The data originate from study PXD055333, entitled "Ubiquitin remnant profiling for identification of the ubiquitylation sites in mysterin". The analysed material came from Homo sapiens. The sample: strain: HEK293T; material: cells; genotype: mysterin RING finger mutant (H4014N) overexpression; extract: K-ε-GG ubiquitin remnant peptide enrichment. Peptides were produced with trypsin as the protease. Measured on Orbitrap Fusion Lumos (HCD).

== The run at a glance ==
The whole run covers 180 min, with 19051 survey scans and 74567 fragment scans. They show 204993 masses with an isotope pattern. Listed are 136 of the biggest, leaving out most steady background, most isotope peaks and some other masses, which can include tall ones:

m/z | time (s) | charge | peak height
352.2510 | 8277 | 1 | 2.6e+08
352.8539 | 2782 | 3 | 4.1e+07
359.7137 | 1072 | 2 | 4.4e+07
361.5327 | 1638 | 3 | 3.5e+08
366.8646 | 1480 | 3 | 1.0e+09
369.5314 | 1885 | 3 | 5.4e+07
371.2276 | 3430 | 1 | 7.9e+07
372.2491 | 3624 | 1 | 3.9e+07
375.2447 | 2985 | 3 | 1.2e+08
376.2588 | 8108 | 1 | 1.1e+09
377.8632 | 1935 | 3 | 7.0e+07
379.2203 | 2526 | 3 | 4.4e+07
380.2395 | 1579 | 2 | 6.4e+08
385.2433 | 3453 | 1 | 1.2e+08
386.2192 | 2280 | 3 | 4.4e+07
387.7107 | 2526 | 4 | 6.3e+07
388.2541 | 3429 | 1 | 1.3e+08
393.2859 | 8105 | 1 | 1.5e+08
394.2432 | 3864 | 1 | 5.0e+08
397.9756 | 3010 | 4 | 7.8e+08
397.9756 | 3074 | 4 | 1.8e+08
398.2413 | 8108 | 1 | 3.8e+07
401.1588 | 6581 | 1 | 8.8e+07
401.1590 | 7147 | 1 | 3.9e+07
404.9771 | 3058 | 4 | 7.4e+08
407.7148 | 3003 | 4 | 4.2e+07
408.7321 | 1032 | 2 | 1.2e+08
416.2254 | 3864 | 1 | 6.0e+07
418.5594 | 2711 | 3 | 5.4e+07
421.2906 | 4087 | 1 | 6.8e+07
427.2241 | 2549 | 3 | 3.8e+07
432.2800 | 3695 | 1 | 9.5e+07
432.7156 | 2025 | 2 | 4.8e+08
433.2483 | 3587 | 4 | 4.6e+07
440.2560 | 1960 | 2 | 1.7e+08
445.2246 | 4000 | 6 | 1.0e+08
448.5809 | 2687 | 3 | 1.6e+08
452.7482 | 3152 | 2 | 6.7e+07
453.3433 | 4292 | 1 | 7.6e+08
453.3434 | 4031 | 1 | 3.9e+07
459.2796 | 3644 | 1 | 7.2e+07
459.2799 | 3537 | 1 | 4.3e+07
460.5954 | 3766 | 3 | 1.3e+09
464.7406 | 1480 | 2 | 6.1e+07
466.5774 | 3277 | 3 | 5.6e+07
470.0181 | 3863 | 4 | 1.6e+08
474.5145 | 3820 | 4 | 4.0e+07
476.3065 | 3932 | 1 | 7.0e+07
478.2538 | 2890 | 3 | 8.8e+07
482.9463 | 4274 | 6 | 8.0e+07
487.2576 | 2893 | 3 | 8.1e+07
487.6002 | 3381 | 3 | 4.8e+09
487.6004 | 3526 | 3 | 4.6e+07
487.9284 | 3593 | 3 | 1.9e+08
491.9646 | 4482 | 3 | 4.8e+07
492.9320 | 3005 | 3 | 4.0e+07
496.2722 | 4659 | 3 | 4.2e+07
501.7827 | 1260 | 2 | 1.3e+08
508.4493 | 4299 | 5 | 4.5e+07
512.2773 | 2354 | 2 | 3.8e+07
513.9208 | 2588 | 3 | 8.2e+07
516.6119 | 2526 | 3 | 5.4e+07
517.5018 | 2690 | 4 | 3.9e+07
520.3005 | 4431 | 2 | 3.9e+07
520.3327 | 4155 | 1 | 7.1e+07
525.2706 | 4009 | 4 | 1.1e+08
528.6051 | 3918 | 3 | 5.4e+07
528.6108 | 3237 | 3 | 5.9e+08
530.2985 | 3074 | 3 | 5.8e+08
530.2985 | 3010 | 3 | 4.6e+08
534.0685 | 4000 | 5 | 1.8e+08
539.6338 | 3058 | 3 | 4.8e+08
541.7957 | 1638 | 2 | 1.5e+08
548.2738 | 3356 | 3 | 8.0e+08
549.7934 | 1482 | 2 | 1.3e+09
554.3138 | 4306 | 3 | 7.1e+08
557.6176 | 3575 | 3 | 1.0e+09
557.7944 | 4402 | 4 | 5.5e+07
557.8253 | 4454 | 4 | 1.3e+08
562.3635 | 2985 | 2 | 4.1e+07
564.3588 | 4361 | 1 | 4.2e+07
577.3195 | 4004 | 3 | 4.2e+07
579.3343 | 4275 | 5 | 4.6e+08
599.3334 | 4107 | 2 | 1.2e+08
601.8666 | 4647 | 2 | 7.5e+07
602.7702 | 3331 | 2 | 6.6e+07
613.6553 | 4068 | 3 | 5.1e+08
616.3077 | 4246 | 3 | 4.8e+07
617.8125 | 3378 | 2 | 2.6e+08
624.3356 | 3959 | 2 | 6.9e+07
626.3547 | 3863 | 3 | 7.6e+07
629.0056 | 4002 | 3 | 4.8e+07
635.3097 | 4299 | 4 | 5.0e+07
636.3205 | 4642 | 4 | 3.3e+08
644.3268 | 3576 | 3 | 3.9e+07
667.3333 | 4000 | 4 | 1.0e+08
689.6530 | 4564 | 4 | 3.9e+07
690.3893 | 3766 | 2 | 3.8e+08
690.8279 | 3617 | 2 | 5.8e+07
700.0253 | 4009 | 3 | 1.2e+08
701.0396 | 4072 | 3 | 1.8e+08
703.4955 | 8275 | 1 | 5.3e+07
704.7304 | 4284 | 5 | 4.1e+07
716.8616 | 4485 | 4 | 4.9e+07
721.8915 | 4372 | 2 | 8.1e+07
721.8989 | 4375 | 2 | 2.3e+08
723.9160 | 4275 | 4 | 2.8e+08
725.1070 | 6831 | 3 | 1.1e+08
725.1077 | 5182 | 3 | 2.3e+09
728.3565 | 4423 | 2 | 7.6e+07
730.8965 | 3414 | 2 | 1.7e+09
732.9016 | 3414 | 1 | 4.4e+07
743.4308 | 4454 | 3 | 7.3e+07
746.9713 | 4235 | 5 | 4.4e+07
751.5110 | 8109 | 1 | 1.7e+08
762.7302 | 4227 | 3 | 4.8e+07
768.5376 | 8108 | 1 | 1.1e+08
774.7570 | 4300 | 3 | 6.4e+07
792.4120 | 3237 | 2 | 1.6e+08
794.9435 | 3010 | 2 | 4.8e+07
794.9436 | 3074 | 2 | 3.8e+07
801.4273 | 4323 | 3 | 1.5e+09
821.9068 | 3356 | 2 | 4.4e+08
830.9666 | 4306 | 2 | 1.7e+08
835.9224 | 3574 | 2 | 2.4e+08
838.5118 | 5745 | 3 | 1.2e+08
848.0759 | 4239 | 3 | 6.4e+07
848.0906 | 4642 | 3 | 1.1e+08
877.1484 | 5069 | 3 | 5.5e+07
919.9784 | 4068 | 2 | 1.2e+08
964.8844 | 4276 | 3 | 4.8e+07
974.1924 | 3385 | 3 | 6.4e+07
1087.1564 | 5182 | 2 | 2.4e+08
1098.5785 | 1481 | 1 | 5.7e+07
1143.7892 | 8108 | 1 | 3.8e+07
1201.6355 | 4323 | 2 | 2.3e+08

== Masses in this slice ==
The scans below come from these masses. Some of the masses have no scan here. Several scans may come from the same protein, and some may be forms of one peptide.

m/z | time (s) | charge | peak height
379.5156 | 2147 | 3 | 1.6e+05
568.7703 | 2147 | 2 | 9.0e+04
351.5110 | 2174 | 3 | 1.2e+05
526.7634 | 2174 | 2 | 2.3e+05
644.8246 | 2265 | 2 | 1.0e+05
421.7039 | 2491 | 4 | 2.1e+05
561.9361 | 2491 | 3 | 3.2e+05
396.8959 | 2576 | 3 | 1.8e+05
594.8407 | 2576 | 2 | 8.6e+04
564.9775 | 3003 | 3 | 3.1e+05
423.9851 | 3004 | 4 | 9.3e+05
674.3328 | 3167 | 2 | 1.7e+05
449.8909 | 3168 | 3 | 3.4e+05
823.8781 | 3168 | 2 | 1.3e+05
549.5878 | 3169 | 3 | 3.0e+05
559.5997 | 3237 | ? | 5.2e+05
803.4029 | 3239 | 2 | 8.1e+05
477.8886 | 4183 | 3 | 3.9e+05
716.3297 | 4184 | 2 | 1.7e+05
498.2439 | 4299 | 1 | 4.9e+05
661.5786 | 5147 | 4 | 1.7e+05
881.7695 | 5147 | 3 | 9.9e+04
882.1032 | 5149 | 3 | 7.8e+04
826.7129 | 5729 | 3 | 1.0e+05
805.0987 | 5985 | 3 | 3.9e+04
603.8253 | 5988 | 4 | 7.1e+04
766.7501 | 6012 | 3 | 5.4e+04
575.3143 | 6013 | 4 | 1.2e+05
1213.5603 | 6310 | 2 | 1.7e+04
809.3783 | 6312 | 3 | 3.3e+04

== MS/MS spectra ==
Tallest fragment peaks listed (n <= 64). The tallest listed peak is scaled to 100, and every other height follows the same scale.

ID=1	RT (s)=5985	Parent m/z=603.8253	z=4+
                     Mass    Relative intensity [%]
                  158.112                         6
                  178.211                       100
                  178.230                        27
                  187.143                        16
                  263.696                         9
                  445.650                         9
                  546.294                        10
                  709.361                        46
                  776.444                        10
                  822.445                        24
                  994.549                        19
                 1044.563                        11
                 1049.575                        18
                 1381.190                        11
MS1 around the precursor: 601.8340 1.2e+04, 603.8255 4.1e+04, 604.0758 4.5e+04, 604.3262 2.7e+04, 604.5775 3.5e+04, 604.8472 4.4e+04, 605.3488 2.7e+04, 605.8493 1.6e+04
Matched peaks: y3 +EK(gg)R at 546.294, y4 +Y at 709.361, y5 +L at 822.445, y7 +NL at 1049.575, b9-H2O at 1044.563
Suggested sequence: QIKPYTLMSMVANLLYEK(gg)R
Match probability: 60%
Competing matches: something else [40%]

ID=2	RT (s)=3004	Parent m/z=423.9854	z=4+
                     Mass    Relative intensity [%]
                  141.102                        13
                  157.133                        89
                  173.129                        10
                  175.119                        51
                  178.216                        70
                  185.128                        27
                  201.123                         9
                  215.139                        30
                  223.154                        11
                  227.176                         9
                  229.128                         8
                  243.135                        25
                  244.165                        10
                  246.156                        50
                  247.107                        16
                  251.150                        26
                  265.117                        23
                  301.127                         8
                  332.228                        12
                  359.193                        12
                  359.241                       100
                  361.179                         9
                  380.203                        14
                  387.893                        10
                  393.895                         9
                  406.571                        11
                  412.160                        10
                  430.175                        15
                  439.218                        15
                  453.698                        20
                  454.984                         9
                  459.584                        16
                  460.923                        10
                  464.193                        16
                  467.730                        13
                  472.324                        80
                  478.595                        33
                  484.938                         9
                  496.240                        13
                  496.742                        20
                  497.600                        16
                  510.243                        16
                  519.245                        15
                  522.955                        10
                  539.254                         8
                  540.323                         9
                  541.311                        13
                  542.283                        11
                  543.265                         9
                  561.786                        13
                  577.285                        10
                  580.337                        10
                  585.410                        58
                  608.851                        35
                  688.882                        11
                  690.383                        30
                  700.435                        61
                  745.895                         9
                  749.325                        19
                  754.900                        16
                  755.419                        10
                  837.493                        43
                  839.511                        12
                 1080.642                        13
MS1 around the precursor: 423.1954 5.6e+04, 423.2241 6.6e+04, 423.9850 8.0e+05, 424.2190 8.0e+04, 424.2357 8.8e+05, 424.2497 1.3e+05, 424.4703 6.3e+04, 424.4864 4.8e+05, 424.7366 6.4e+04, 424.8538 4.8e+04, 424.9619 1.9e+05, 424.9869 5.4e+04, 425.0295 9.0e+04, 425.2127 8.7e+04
Matched peaks: y1 +R at 175.119, y2 +A at 246.156, y3 +L at 359.241, y4 +L at 472.324, y5 +L at 585.410, y6 +D at 700.435, y7 +H at 837.493, y8 2+ +K(gg) at 540.323, y9 2+ +H at 608.851, y10 2+ +Y at 690.383, y11 2+ +E at 754.900, b2 +AL at 185.128, y2-NH3 at 229.128, y11-H2O 2+ at 745.895, a2 at 157.133, internal LE-CO at 215.139, internal LL at 227.176, internal LE at 243.135, internal YH at 301.127, internal HK(gg) at 380.203, internal EYH-H2O at 412.160, internal EYH at 430.175, internal YHK(gg) at 543.265
Suggested sequence: ALEYHK(gg)HDLLLAR
Match probability: 99%

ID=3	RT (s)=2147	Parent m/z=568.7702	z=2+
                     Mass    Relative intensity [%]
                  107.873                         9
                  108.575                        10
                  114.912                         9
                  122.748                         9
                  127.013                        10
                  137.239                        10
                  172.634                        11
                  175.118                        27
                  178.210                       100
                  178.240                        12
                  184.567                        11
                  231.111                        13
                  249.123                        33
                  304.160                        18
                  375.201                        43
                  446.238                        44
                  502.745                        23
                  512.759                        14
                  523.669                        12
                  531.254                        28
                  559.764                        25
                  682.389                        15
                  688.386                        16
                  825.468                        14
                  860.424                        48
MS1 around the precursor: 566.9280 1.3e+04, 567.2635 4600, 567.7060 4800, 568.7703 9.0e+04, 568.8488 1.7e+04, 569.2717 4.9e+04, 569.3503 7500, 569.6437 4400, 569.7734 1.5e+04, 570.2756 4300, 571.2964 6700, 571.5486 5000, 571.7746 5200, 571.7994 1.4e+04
Matched peaks: y1 +R at 175.118, y2 +E at 304.160, y3 +A at 375.201, y4 +A at 446.238, y5 +K(gg) at 688.386, y7 +GD at 860.424, a2 at 249.123, precursor-H2O 2+ at 559.764
Suggested sequence: EFGDK(gg)AAER
Match probability: 99%

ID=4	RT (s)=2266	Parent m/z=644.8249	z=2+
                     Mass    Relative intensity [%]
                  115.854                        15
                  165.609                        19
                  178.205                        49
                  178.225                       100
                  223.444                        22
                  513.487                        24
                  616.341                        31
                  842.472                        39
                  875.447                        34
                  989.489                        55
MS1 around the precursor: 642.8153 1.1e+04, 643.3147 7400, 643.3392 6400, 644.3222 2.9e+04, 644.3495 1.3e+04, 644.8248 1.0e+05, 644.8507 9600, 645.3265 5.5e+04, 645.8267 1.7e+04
Matched peaks: y6 at 616.341, y8 +C(cam)V at 875.447, y9 +N at 989.489
Suggested sequence: GK(gg)NC(cam)VAIAADR
Match probability: 90%

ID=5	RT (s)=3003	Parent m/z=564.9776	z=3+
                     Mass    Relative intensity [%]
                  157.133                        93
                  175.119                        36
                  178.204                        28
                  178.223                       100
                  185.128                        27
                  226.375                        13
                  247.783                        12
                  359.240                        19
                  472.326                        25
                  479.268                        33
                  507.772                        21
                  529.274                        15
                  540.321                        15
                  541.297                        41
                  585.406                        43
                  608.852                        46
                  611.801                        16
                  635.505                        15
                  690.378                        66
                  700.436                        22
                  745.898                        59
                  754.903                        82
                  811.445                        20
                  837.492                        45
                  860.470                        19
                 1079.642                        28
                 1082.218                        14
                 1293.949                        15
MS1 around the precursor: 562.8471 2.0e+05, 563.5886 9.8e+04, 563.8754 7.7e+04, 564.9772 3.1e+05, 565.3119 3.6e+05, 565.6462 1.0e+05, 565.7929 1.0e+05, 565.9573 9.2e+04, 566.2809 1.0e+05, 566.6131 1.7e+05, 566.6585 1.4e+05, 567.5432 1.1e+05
Same neutral mass as scan 2, at another charge and at about the same time. Shared peaks include scan 2's y4, y5, y6, y7, y8 2+, y9 2+, y10 2+ and y11 2+.
Matched peaks: y1 +R at 175.119, y3 +LA at 359.240, y4 +L at 472.326, y5 +L at 585.406, y6 +D at 700.436, y7 +H at 837.492, y8 +K(gg) at 1079.642, y8 2+ at 540.321, y9 2+ +H at 608.852, y10 2+ +Y at 690.378, y11 2+ +E at 754.903, y12 2+ +L at 811.445, y12 3+ at 541.297, b2 +AL at 185.128, y11-H2O 2+ at 745.898, a2 at 157.133
Suggested sequence: ALEYHK(gg)HDLLLAR
Match probability: 99%

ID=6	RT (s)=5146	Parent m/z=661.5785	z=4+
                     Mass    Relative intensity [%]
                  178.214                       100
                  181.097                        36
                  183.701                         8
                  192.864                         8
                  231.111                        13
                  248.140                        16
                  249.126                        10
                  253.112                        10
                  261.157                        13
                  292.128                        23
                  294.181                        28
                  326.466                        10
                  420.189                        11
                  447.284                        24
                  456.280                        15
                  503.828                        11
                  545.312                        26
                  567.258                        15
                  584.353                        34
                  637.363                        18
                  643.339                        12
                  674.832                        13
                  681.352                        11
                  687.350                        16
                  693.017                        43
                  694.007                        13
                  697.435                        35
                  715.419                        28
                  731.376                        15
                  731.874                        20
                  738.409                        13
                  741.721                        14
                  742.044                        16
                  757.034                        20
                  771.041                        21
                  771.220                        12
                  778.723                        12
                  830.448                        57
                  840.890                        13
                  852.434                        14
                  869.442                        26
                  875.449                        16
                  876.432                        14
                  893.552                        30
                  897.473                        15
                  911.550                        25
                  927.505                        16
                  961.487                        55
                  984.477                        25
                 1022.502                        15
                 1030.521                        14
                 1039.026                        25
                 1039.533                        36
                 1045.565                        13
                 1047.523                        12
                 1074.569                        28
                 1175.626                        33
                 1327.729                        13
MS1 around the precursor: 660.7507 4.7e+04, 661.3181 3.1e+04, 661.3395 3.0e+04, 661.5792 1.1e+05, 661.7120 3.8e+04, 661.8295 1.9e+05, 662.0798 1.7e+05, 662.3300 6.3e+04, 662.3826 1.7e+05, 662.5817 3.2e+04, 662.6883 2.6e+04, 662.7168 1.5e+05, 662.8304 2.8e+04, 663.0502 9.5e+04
Matched peaks: y2 +FK at 294.181, y5 +LTE at 637.363, y6 +T at 738.409, y7 +M at 869.442, y8 +D at 984.477, y11 2+ +LNH at 674.832, y12 2+ +I at 731.376, y13 2+ +K(gg) at 852.434, y16 2+ +PEF at 1039.026, y16 3+ at 693.017, y17 3+ +F at 742.044, b2 +YQ at 292.128, b3 +Q at 420.189, b4 +F at 567.258, y16-NH3 2+ at 1030.521, y12 2+ 13C at 731.874, y16 2+ 13C at 1039.533
Suggested sequence: YQQFPEFK(gg)ILNHDMTLTEFK
Match probability: 99%

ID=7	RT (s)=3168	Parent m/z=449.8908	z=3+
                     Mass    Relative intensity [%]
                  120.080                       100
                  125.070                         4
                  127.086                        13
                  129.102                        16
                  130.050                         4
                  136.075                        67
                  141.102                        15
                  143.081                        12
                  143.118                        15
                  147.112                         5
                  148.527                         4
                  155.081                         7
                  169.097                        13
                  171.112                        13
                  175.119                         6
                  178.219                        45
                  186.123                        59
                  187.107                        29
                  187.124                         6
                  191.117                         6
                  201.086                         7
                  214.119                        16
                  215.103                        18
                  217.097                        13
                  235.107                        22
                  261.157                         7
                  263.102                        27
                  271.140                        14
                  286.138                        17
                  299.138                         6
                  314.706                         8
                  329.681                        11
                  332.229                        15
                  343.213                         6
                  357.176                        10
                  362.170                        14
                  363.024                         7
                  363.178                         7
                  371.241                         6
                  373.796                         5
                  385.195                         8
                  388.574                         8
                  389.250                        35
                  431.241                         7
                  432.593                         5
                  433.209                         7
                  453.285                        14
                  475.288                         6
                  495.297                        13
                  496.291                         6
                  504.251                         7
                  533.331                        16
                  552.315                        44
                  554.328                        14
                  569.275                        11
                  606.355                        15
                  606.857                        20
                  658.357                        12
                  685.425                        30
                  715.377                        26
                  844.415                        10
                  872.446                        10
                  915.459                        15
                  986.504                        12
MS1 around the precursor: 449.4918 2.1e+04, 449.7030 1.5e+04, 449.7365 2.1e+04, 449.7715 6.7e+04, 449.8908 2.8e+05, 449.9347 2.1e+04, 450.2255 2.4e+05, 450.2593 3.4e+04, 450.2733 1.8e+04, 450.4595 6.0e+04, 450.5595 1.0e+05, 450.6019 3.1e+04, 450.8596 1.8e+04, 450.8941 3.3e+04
Matched peaks: y1 +K at 147.112, y2 +K(gg) at 389.250, y3 +Y at 552.315, y4 +Y at 715.377, y5 +E at 844.415, y6 +A at 915.459, y7 +A at 986.504, b2 +FD at 263.102, b3 +V at 362.170, b4 +A at 433.209, b5 +A at 504.251, y1-H2O at 129.102, y2-H2O at 371.241, a2 at 235.107, internal DVA at 286.138, internal DVAA at 357.176, internal YYK(gg) at 569.275, imm F at 120.080, imm Y at 136.075
Suggested sequence: FDVAAEYYK(gg)K
Match probability: 98%

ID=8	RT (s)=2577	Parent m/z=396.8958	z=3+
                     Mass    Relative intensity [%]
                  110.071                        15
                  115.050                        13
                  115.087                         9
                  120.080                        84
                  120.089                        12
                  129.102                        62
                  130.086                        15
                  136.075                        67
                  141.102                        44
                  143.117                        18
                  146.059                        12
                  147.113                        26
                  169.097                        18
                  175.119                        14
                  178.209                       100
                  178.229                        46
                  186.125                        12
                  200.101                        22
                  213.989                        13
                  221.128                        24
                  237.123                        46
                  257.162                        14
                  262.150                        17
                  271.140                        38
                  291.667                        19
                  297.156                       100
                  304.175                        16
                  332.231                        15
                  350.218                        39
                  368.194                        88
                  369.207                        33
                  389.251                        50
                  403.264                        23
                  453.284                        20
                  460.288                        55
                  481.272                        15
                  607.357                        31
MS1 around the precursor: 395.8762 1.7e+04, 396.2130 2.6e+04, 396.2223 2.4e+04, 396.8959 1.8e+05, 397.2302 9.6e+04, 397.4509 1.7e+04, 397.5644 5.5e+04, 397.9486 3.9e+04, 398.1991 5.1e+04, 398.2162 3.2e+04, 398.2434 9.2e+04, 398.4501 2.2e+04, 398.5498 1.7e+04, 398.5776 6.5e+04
Matched peaks: y1 +K at 147.113, y2 +K(gg) at 389.251, y3 +A at 460.288, y4 +F at 607.357, b2 +PA at 169.097, b3 +Q at 297.156, b4 +A at 368.194, b5 +L at 481.272, y1-H2O at 129.102, y1-NH3 at 130.086, a2 at 141.102, a5 at 453.284, internal AQ at 200.101, internal AQA at 271.140, imm F at 120.080
Suggested sequence: PAQALTFAK(gg)K
Match probability: 99%

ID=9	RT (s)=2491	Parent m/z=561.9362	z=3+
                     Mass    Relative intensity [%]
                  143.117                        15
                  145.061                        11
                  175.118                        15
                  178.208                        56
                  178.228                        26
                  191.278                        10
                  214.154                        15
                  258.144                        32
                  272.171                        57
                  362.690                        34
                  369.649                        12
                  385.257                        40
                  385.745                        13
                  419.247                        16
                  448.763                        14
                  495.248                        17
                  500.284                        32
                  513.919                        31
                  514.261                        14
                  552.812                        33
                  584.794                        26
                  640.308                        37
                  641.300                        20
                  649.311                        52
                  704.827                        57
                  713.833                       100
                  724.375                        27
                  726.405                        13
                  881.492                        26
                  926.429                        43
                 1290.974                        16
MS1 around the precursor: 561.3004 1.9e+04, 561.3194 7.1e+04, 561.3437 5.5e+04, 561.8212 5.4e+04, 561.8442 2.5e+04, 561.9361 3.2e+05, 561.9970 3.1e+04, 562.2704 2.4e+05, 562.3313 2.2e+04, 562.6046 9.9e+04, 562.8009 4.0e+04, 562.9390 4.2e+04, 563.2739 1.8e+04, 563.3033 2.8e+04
Matched peaks: y1 +R at 175.118, y2 +P at 272.171, y3 +I at 385.257, y4 +D at 500.284, y6 +SH at 724.375, y6 2+ at 362.690, y8 +SD at 926.429, y9 2+ +K(gg) at 584.794, y10 2+ +E at 649.311, y11 2+ +E at 713.833, y12 3+ +L at 513.919, b2 +SG at 145.061, b3 +L at 258.144, y10-H2O 2+ at 640.308, y11-H2O 2+ at 704.827
Suggested sequence: SGLEEK(gg)SDSHDIPR
Match probability: 99%

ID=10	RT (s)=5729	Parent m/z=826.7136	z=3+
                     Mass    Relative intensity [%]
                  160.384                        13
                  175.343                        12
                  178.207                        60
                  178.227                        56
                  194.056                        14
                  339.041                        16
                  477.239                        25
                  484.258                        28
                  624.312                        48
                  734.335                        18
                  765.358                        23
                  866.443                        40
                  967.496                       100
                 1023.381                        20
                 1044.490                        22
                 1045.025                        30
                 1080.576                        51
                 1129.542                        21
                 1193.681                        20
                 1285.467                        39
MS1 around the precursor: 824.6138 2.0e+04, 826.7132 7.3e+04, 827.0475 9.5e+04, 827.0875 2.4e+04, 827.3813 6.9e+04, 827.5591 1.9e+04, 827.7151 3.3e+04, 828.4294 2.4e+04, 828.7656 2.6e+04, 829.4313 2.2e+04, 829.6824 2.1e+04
Matched peaks: y4 at 477.239, y5 +F at 624.312, y6 +K(gg) at 866.443, y7 +T at 967.496, y7 2+ at 484.258, y8 +L at 1080.576, y9 +L at 1193.681, b9 at 1023.381, b11 +FD at 1285.467
Suggested sequence: APSSDEEC(cam)FFDLLTK(gg)FQSSR
Match probability: 90%

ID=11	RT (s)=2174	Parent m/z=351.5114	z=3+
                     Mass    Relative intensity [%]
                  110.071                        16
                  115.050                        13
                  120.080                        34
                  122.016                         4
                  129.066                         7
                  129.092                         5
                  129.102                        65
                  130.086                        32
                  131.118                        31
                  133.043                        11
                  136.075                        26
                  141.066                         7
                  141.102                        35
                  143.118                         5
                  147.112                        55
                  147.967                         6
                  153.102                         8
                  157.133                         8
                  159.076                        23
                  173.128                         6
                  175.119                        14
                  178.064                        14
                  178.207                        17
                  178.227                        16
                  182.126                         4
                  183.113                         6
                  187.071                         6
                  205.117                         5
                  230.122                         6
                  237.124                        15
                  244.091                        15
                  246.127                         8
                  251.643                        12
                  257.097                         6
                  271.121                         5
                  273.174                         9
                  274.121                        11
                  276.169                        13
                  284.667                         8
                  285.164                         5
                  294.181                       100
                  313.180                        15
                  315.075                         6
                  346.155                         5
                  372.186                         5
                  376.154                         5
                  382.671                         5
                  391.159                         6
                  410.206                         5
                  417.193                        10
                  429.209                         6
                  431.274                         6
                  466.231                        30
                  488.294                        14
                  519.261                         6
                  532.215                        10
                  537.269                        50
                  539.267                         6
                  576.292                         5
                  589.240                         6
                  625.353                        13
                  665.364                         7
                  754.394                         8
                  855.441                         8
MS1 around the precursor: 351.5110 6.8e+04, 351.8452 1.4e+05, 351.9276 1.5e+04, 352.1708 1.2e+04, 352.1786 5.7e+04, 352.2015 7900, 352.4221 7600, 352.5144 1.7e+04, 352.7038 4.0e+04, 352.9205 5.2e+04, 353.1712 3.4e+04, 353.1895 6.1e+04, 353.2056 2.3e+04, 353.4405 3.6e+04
Matched peaks: y1 +K at 147.112, y2 +F at 294.181, y4 +GD at 466.231, y5 +A at 537.269, b2 +LC(cam) at 274.121, y1-H2O at 129.102, y1-NH3 at 130.086, y2-H2O at 276.169, y5-H2O at 519.261, a2 at 246.127, internal AGD at 244.091, internal AGDF at 391.159, imm F at 120.080, imm C(cam) at 133.043
Suggested sequence: LC(cam)K(gg)AGDFK
Match probability: 99%

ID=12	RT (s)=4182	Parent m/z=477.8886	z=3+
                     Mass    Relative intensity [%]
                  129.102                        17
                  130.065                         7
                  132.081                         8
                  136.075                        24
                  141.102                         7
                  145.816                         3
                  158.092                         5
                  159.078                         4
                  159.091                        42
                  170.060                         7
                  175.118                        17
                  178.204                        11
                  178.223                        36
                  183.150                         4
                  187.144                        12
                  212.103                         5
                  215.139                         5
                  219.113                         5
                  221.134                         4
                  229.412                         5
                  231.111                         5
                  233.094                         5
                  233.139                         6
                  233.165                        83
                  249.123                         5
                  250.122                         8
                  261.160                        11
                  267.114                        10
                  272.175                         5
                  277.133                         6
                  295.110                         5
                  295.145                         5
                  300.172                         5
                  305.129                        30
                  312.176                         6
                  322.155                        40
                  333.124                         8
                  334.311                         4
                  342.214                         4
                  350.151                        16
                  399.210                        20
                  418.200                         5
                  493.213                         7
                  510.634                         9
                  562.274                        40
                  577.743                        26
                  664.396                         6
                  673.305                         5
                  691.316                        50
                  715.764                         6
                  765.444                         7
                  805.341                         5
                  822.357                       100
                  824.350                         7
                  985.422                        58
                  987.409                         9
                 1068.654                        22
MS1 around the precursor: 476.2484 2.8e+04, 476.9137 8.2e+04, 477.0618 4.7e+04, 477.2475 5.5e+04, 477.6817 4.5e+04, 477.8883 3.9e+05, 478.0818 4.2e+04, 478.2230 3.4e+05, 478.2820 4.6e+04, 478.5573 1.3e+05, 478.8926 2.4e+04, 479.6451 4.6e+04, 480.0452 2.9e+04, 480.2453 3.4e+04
Matched peaks: y1 +R at 175.118, y2 +H at 312.176, y3 +S at 399.210, y4 +Y at 562.274, y5 +E at 691.316, y6 +M at 822.357, y7 +Y at 985.422, y7 2+ at 493.213, b2 +FI at 261.160, y1-NH3 at 158.092, y5-H2O at 673.305, y8-NH3 2+ at 577.743, a2 at 233.165, internal YM-CO at 267.114, internal IW-CO at 272.175, internal YM at 295.110, internal IW at 300.172, internal WY-CO at 322.155, internal WY at 350.151, imm Y at 136.075, imm W at 159.091
Suggested sequence: FIWYMEYSHR
Match probability: 99%

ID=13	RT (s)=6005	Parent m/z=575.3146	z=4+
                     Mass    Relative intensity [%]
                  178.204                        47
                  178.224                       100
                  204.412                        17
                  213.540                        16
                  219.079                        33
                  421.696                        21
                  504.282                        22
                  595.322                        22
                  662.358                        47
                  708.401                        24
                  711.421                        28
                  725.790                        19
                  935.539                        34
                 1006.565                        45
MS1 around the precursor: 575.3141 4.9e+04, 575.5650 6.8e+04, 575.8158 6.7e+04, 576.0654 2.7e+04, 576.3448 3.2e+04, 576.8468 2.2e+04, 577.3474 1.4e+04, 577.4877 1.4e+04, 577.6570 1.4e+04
Matched peaks: y4 at 595.322, y5 +L at 708.401, y7 +NL at 935.539, y8 +A at 1006.565, y11 2+ +SMV at 662.358, internal NLLY at 504.282
Suggested sequence: QIKPYTLMSMVANLLYEKR
Match probability: 90%

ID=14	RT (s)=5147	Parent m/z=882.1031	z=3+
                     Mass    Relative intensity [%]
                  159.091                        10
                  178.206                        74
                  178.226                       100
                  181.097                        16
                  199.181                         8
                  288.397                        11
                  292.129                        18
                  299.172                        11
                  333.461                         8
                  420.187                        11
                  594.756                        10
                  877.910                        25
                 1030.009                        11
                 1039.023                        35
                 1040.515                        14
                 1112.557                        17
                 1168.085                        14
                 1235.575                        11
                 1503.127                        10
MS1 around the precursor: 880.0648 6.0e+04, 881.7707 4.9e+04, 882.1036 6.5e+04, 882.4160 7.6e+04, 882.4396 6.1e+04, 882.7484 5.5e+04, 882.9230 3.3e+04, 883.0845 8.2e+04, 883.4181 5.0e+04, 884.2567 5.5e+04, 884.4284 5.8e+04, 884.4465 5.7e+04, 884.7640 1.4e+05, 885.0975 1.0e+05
Matched peaks: y10 at 1235.575, y16 2+ at 1039.023, y17 2+ +F at 1112.557, b2 +YQ at 292.129, b3 +Q at 420.187, y16-H2O 2+ at 1030.009, y18-NH3 2+ at 1168.085
Suggested sequence: YQQFPEFK(gg)ILNHDMTLTEFK selected as M+1
Match probability: 55%
Competing matches: something else [45%]

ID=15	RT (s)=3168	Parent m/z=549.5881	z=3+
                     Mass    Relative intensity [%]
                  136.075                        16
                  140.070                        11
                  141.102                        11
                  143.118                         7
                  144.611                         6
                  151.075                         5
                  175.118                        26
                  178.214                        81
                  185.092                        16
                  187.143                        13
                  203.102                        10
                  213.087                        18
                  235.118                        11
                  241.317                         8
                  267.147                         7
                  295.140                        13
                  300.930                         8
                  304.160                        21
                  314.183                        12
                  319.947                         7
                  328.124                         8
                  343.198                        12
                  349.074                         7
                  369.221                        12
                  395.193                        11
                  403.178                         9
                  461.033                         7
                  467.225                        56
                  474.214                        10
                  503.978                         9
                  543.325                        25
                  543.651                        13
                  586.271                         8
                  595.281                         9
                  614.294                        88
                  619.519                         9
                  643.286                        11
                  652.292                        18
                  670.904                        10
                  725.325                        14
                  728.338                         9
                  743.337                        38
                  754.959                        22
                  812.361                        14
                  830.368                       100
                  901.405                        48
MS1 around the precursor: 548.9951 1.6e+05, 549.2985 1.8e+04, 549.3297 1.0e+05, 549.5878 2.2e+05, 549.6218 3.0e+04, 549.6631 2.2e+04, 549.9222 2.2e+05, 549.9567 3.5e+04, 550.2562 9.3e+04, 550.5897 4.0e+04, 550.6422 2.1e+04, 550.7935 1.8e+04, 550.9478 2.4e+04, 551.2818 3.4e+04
Matched peaks: y1 +R at 175.118, y2 +E at 304.160, y3 +Y at 467.225, y4 +F at 614.294, y5 +E at 743.337, y6 +S at 830.368, y7 +A at 901.405, y9 2+ +C(cam)K(gg) at 652.292, y5-H2O at 725.325, y6-H2O at 812.361, y9-H2O 2+ at 643.286, b2-H2O at 213.087, b5-H2O at 728.338, a2 at 203.102, internal K(gg)A at 314.183, internal C(cam)K(gg) at 403.178, internal C(cam)K(gg)A at 474.214, imm Y at 136.075
Suggested sequence: ETLC(cam)K(gg)ASEFYER
Match probability: 99%

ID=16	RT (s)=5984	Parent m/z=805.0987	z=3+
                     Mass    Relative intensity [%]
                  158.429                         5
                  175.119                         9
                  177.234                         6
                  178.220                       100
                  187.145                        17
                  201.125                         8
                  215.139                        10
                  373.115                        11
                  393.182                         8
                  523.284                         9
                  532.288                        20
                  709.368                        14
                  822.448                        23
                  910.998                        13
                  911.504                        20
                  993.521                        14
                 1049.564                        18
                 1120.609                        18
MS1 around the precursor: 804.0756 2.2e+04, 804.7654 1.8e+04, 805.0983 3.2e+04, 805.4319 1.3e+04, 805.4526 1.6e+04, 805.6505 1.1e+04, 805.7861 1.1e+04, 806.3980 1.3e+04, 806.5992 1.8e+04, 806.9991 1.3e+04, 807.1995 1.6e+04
Matched peaks: y1 +R at 175.119, y4 +YEK(gg) at 709.368, y5 +L at 822.448, y7 +NL at 1049.564, y8 +A at 1120.609
Suggested sequence: QIKPYTLMSMVANLLYEK(gg)R selected as M+1
Match probability: 90%

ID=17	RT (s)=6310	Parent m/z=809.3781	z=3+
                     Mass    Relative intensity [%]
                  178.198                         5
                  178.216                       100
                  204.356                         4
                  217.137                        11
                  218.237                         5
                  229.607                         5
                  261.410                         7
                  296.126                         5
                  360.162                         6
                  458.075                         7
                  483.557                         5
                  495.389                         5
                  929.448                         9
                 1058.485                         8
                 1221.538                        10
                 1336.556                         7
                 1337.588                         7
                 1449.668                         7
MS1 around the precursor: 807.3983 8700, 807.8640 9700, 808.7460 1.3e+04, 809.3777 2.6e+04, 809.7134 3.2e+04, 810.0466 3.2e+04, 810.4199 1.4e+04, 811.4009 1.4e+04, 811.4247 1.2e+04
Matched peaks: y6 at 929.448, y7 +E at 1058.485, y8 +Y at 1221.538, y9 +D at 1336.556, y10 +L at 1449.668, b3 +MLD at 360.162, a2 at 217.137
Suggested sequence: MLDLLEDFLDYEGYK(gg)YER
Match probability: 90%

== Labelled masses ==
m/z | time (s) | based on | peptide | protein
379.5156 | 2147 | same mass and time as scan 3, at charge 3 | EFGDK(gg)AAER | GPSM1 (or a close relative)
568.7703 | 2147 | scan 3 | EFGDK(gg)AAER | GPSM1 (or a close relative)
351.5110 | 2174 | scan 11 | LC(cam)K(gg)AGDFK | GPSM1
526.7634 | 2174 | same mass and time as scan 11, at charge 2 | LC(cam)K(gg)AGDFK | GPSM1
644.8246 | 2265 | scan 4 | GK(gg)NC(cam)VAIAADR | PSMB3
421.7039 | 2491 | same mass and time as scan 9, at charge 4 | SGLEEK(gg)SDSHDIPR | COX15
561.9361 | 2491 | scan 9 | SGLEEK(gg)SDSHDIPR | COX15
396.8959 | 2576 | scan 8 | PAQALTFAK(gg)K | GPSM1
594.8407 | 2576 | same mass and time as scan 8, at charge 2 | PAQALTFAK(gg)K | GPSM1
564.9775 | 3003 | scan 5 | ALEYHK(gg)HDLLLAR | GPSM1
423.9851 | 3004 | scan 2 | ALEYHK(gg)HDLLLAR | GPSM1
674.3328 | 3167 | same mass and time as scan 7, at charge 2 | FDVAAEYYK(gg)K | GPSM1
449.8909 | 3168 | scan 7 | FDVAAEYYK(gg)K | GPSM1
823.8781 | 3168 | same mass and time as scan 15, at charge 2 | ETLC(cam)K(gg)ASEFYER | GPSM1
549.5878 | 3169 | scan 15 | ETLC(cam)K(gg)ASEFYER | GPSM1
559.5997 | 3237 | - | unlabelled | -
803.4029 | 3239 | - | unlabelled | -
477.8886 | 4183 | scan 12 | FIWYMEYSHR | COX15
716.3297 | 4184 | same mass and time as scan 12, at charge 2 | FIWYMEYSHR | COX15
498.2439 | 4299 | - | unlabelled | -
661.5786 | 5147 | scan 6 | YQQFPEFK(gg)ILNHDMTLTEFK | COX15
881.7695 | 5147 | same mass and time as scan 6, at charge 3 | YQQFPEFK(gg)ILNHDMTLTEFK | COX15
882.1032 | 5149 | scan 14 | YQQFPEFK(gg)ILNHDMTLTEFK selected as M+1 (uncertain) | COX15, if the peptide is right
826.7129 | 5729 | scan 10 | APSSDEEC(cam)FFDLLTK(gg)FQSSR | GPSM1
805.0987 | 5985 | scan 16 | QIKPYTLMSMVANLLYEK(gg)R selected as M+1 | PSMB3
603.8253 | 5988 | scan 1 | QIKPYTLMSMVANLLYEK(gg)R (uncertain) | PSMB3, if the peptide is right
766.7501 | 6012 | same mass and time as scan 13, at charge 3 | QIKPYTLMSMVANLLYEKR | PSMB3
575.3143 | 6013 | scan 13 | QIKPYTLMSMVANLLYEKR | PSMB3
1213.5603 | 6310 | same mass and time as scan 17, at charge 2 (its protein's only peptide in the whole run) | MLDLLEDFLDYEGYK(gg)YER | CHD3 (rests on one peptide)
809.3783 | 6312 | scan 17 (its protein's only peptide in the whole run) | MLDLLEDFLDYEGYK(gg)YER | CHD3 (rests on one peptide)

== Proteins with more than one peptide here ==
- Scans 2, 3, 5, 7, 8, 10, 11 and 15: 7 peptides of G-protein-signaling modulator 1 (GPSM1, Q86YR5). These scans cover residues 38-45, 85-97, 183-194, 241-249, 265-274, 345-354 and 490-509 of its 675 residues. 1 of the peptides could also come from a close relative.
- Scans 4, 13 and 16: 2 peptides of Proteasome subunit beta type-3 (PSMB3, P49720). These scans cover residues 16-26 and 81-99 of its 205 residues. Scan 1 may belong here too.
- Scans 6, 9 and 12: 3 peptides of Heme A synthase COX15 (COX15, Q7KZN9). These scans cover residues 124-153 and 204-217 of its 410 residues. Scan 14 may belong here too.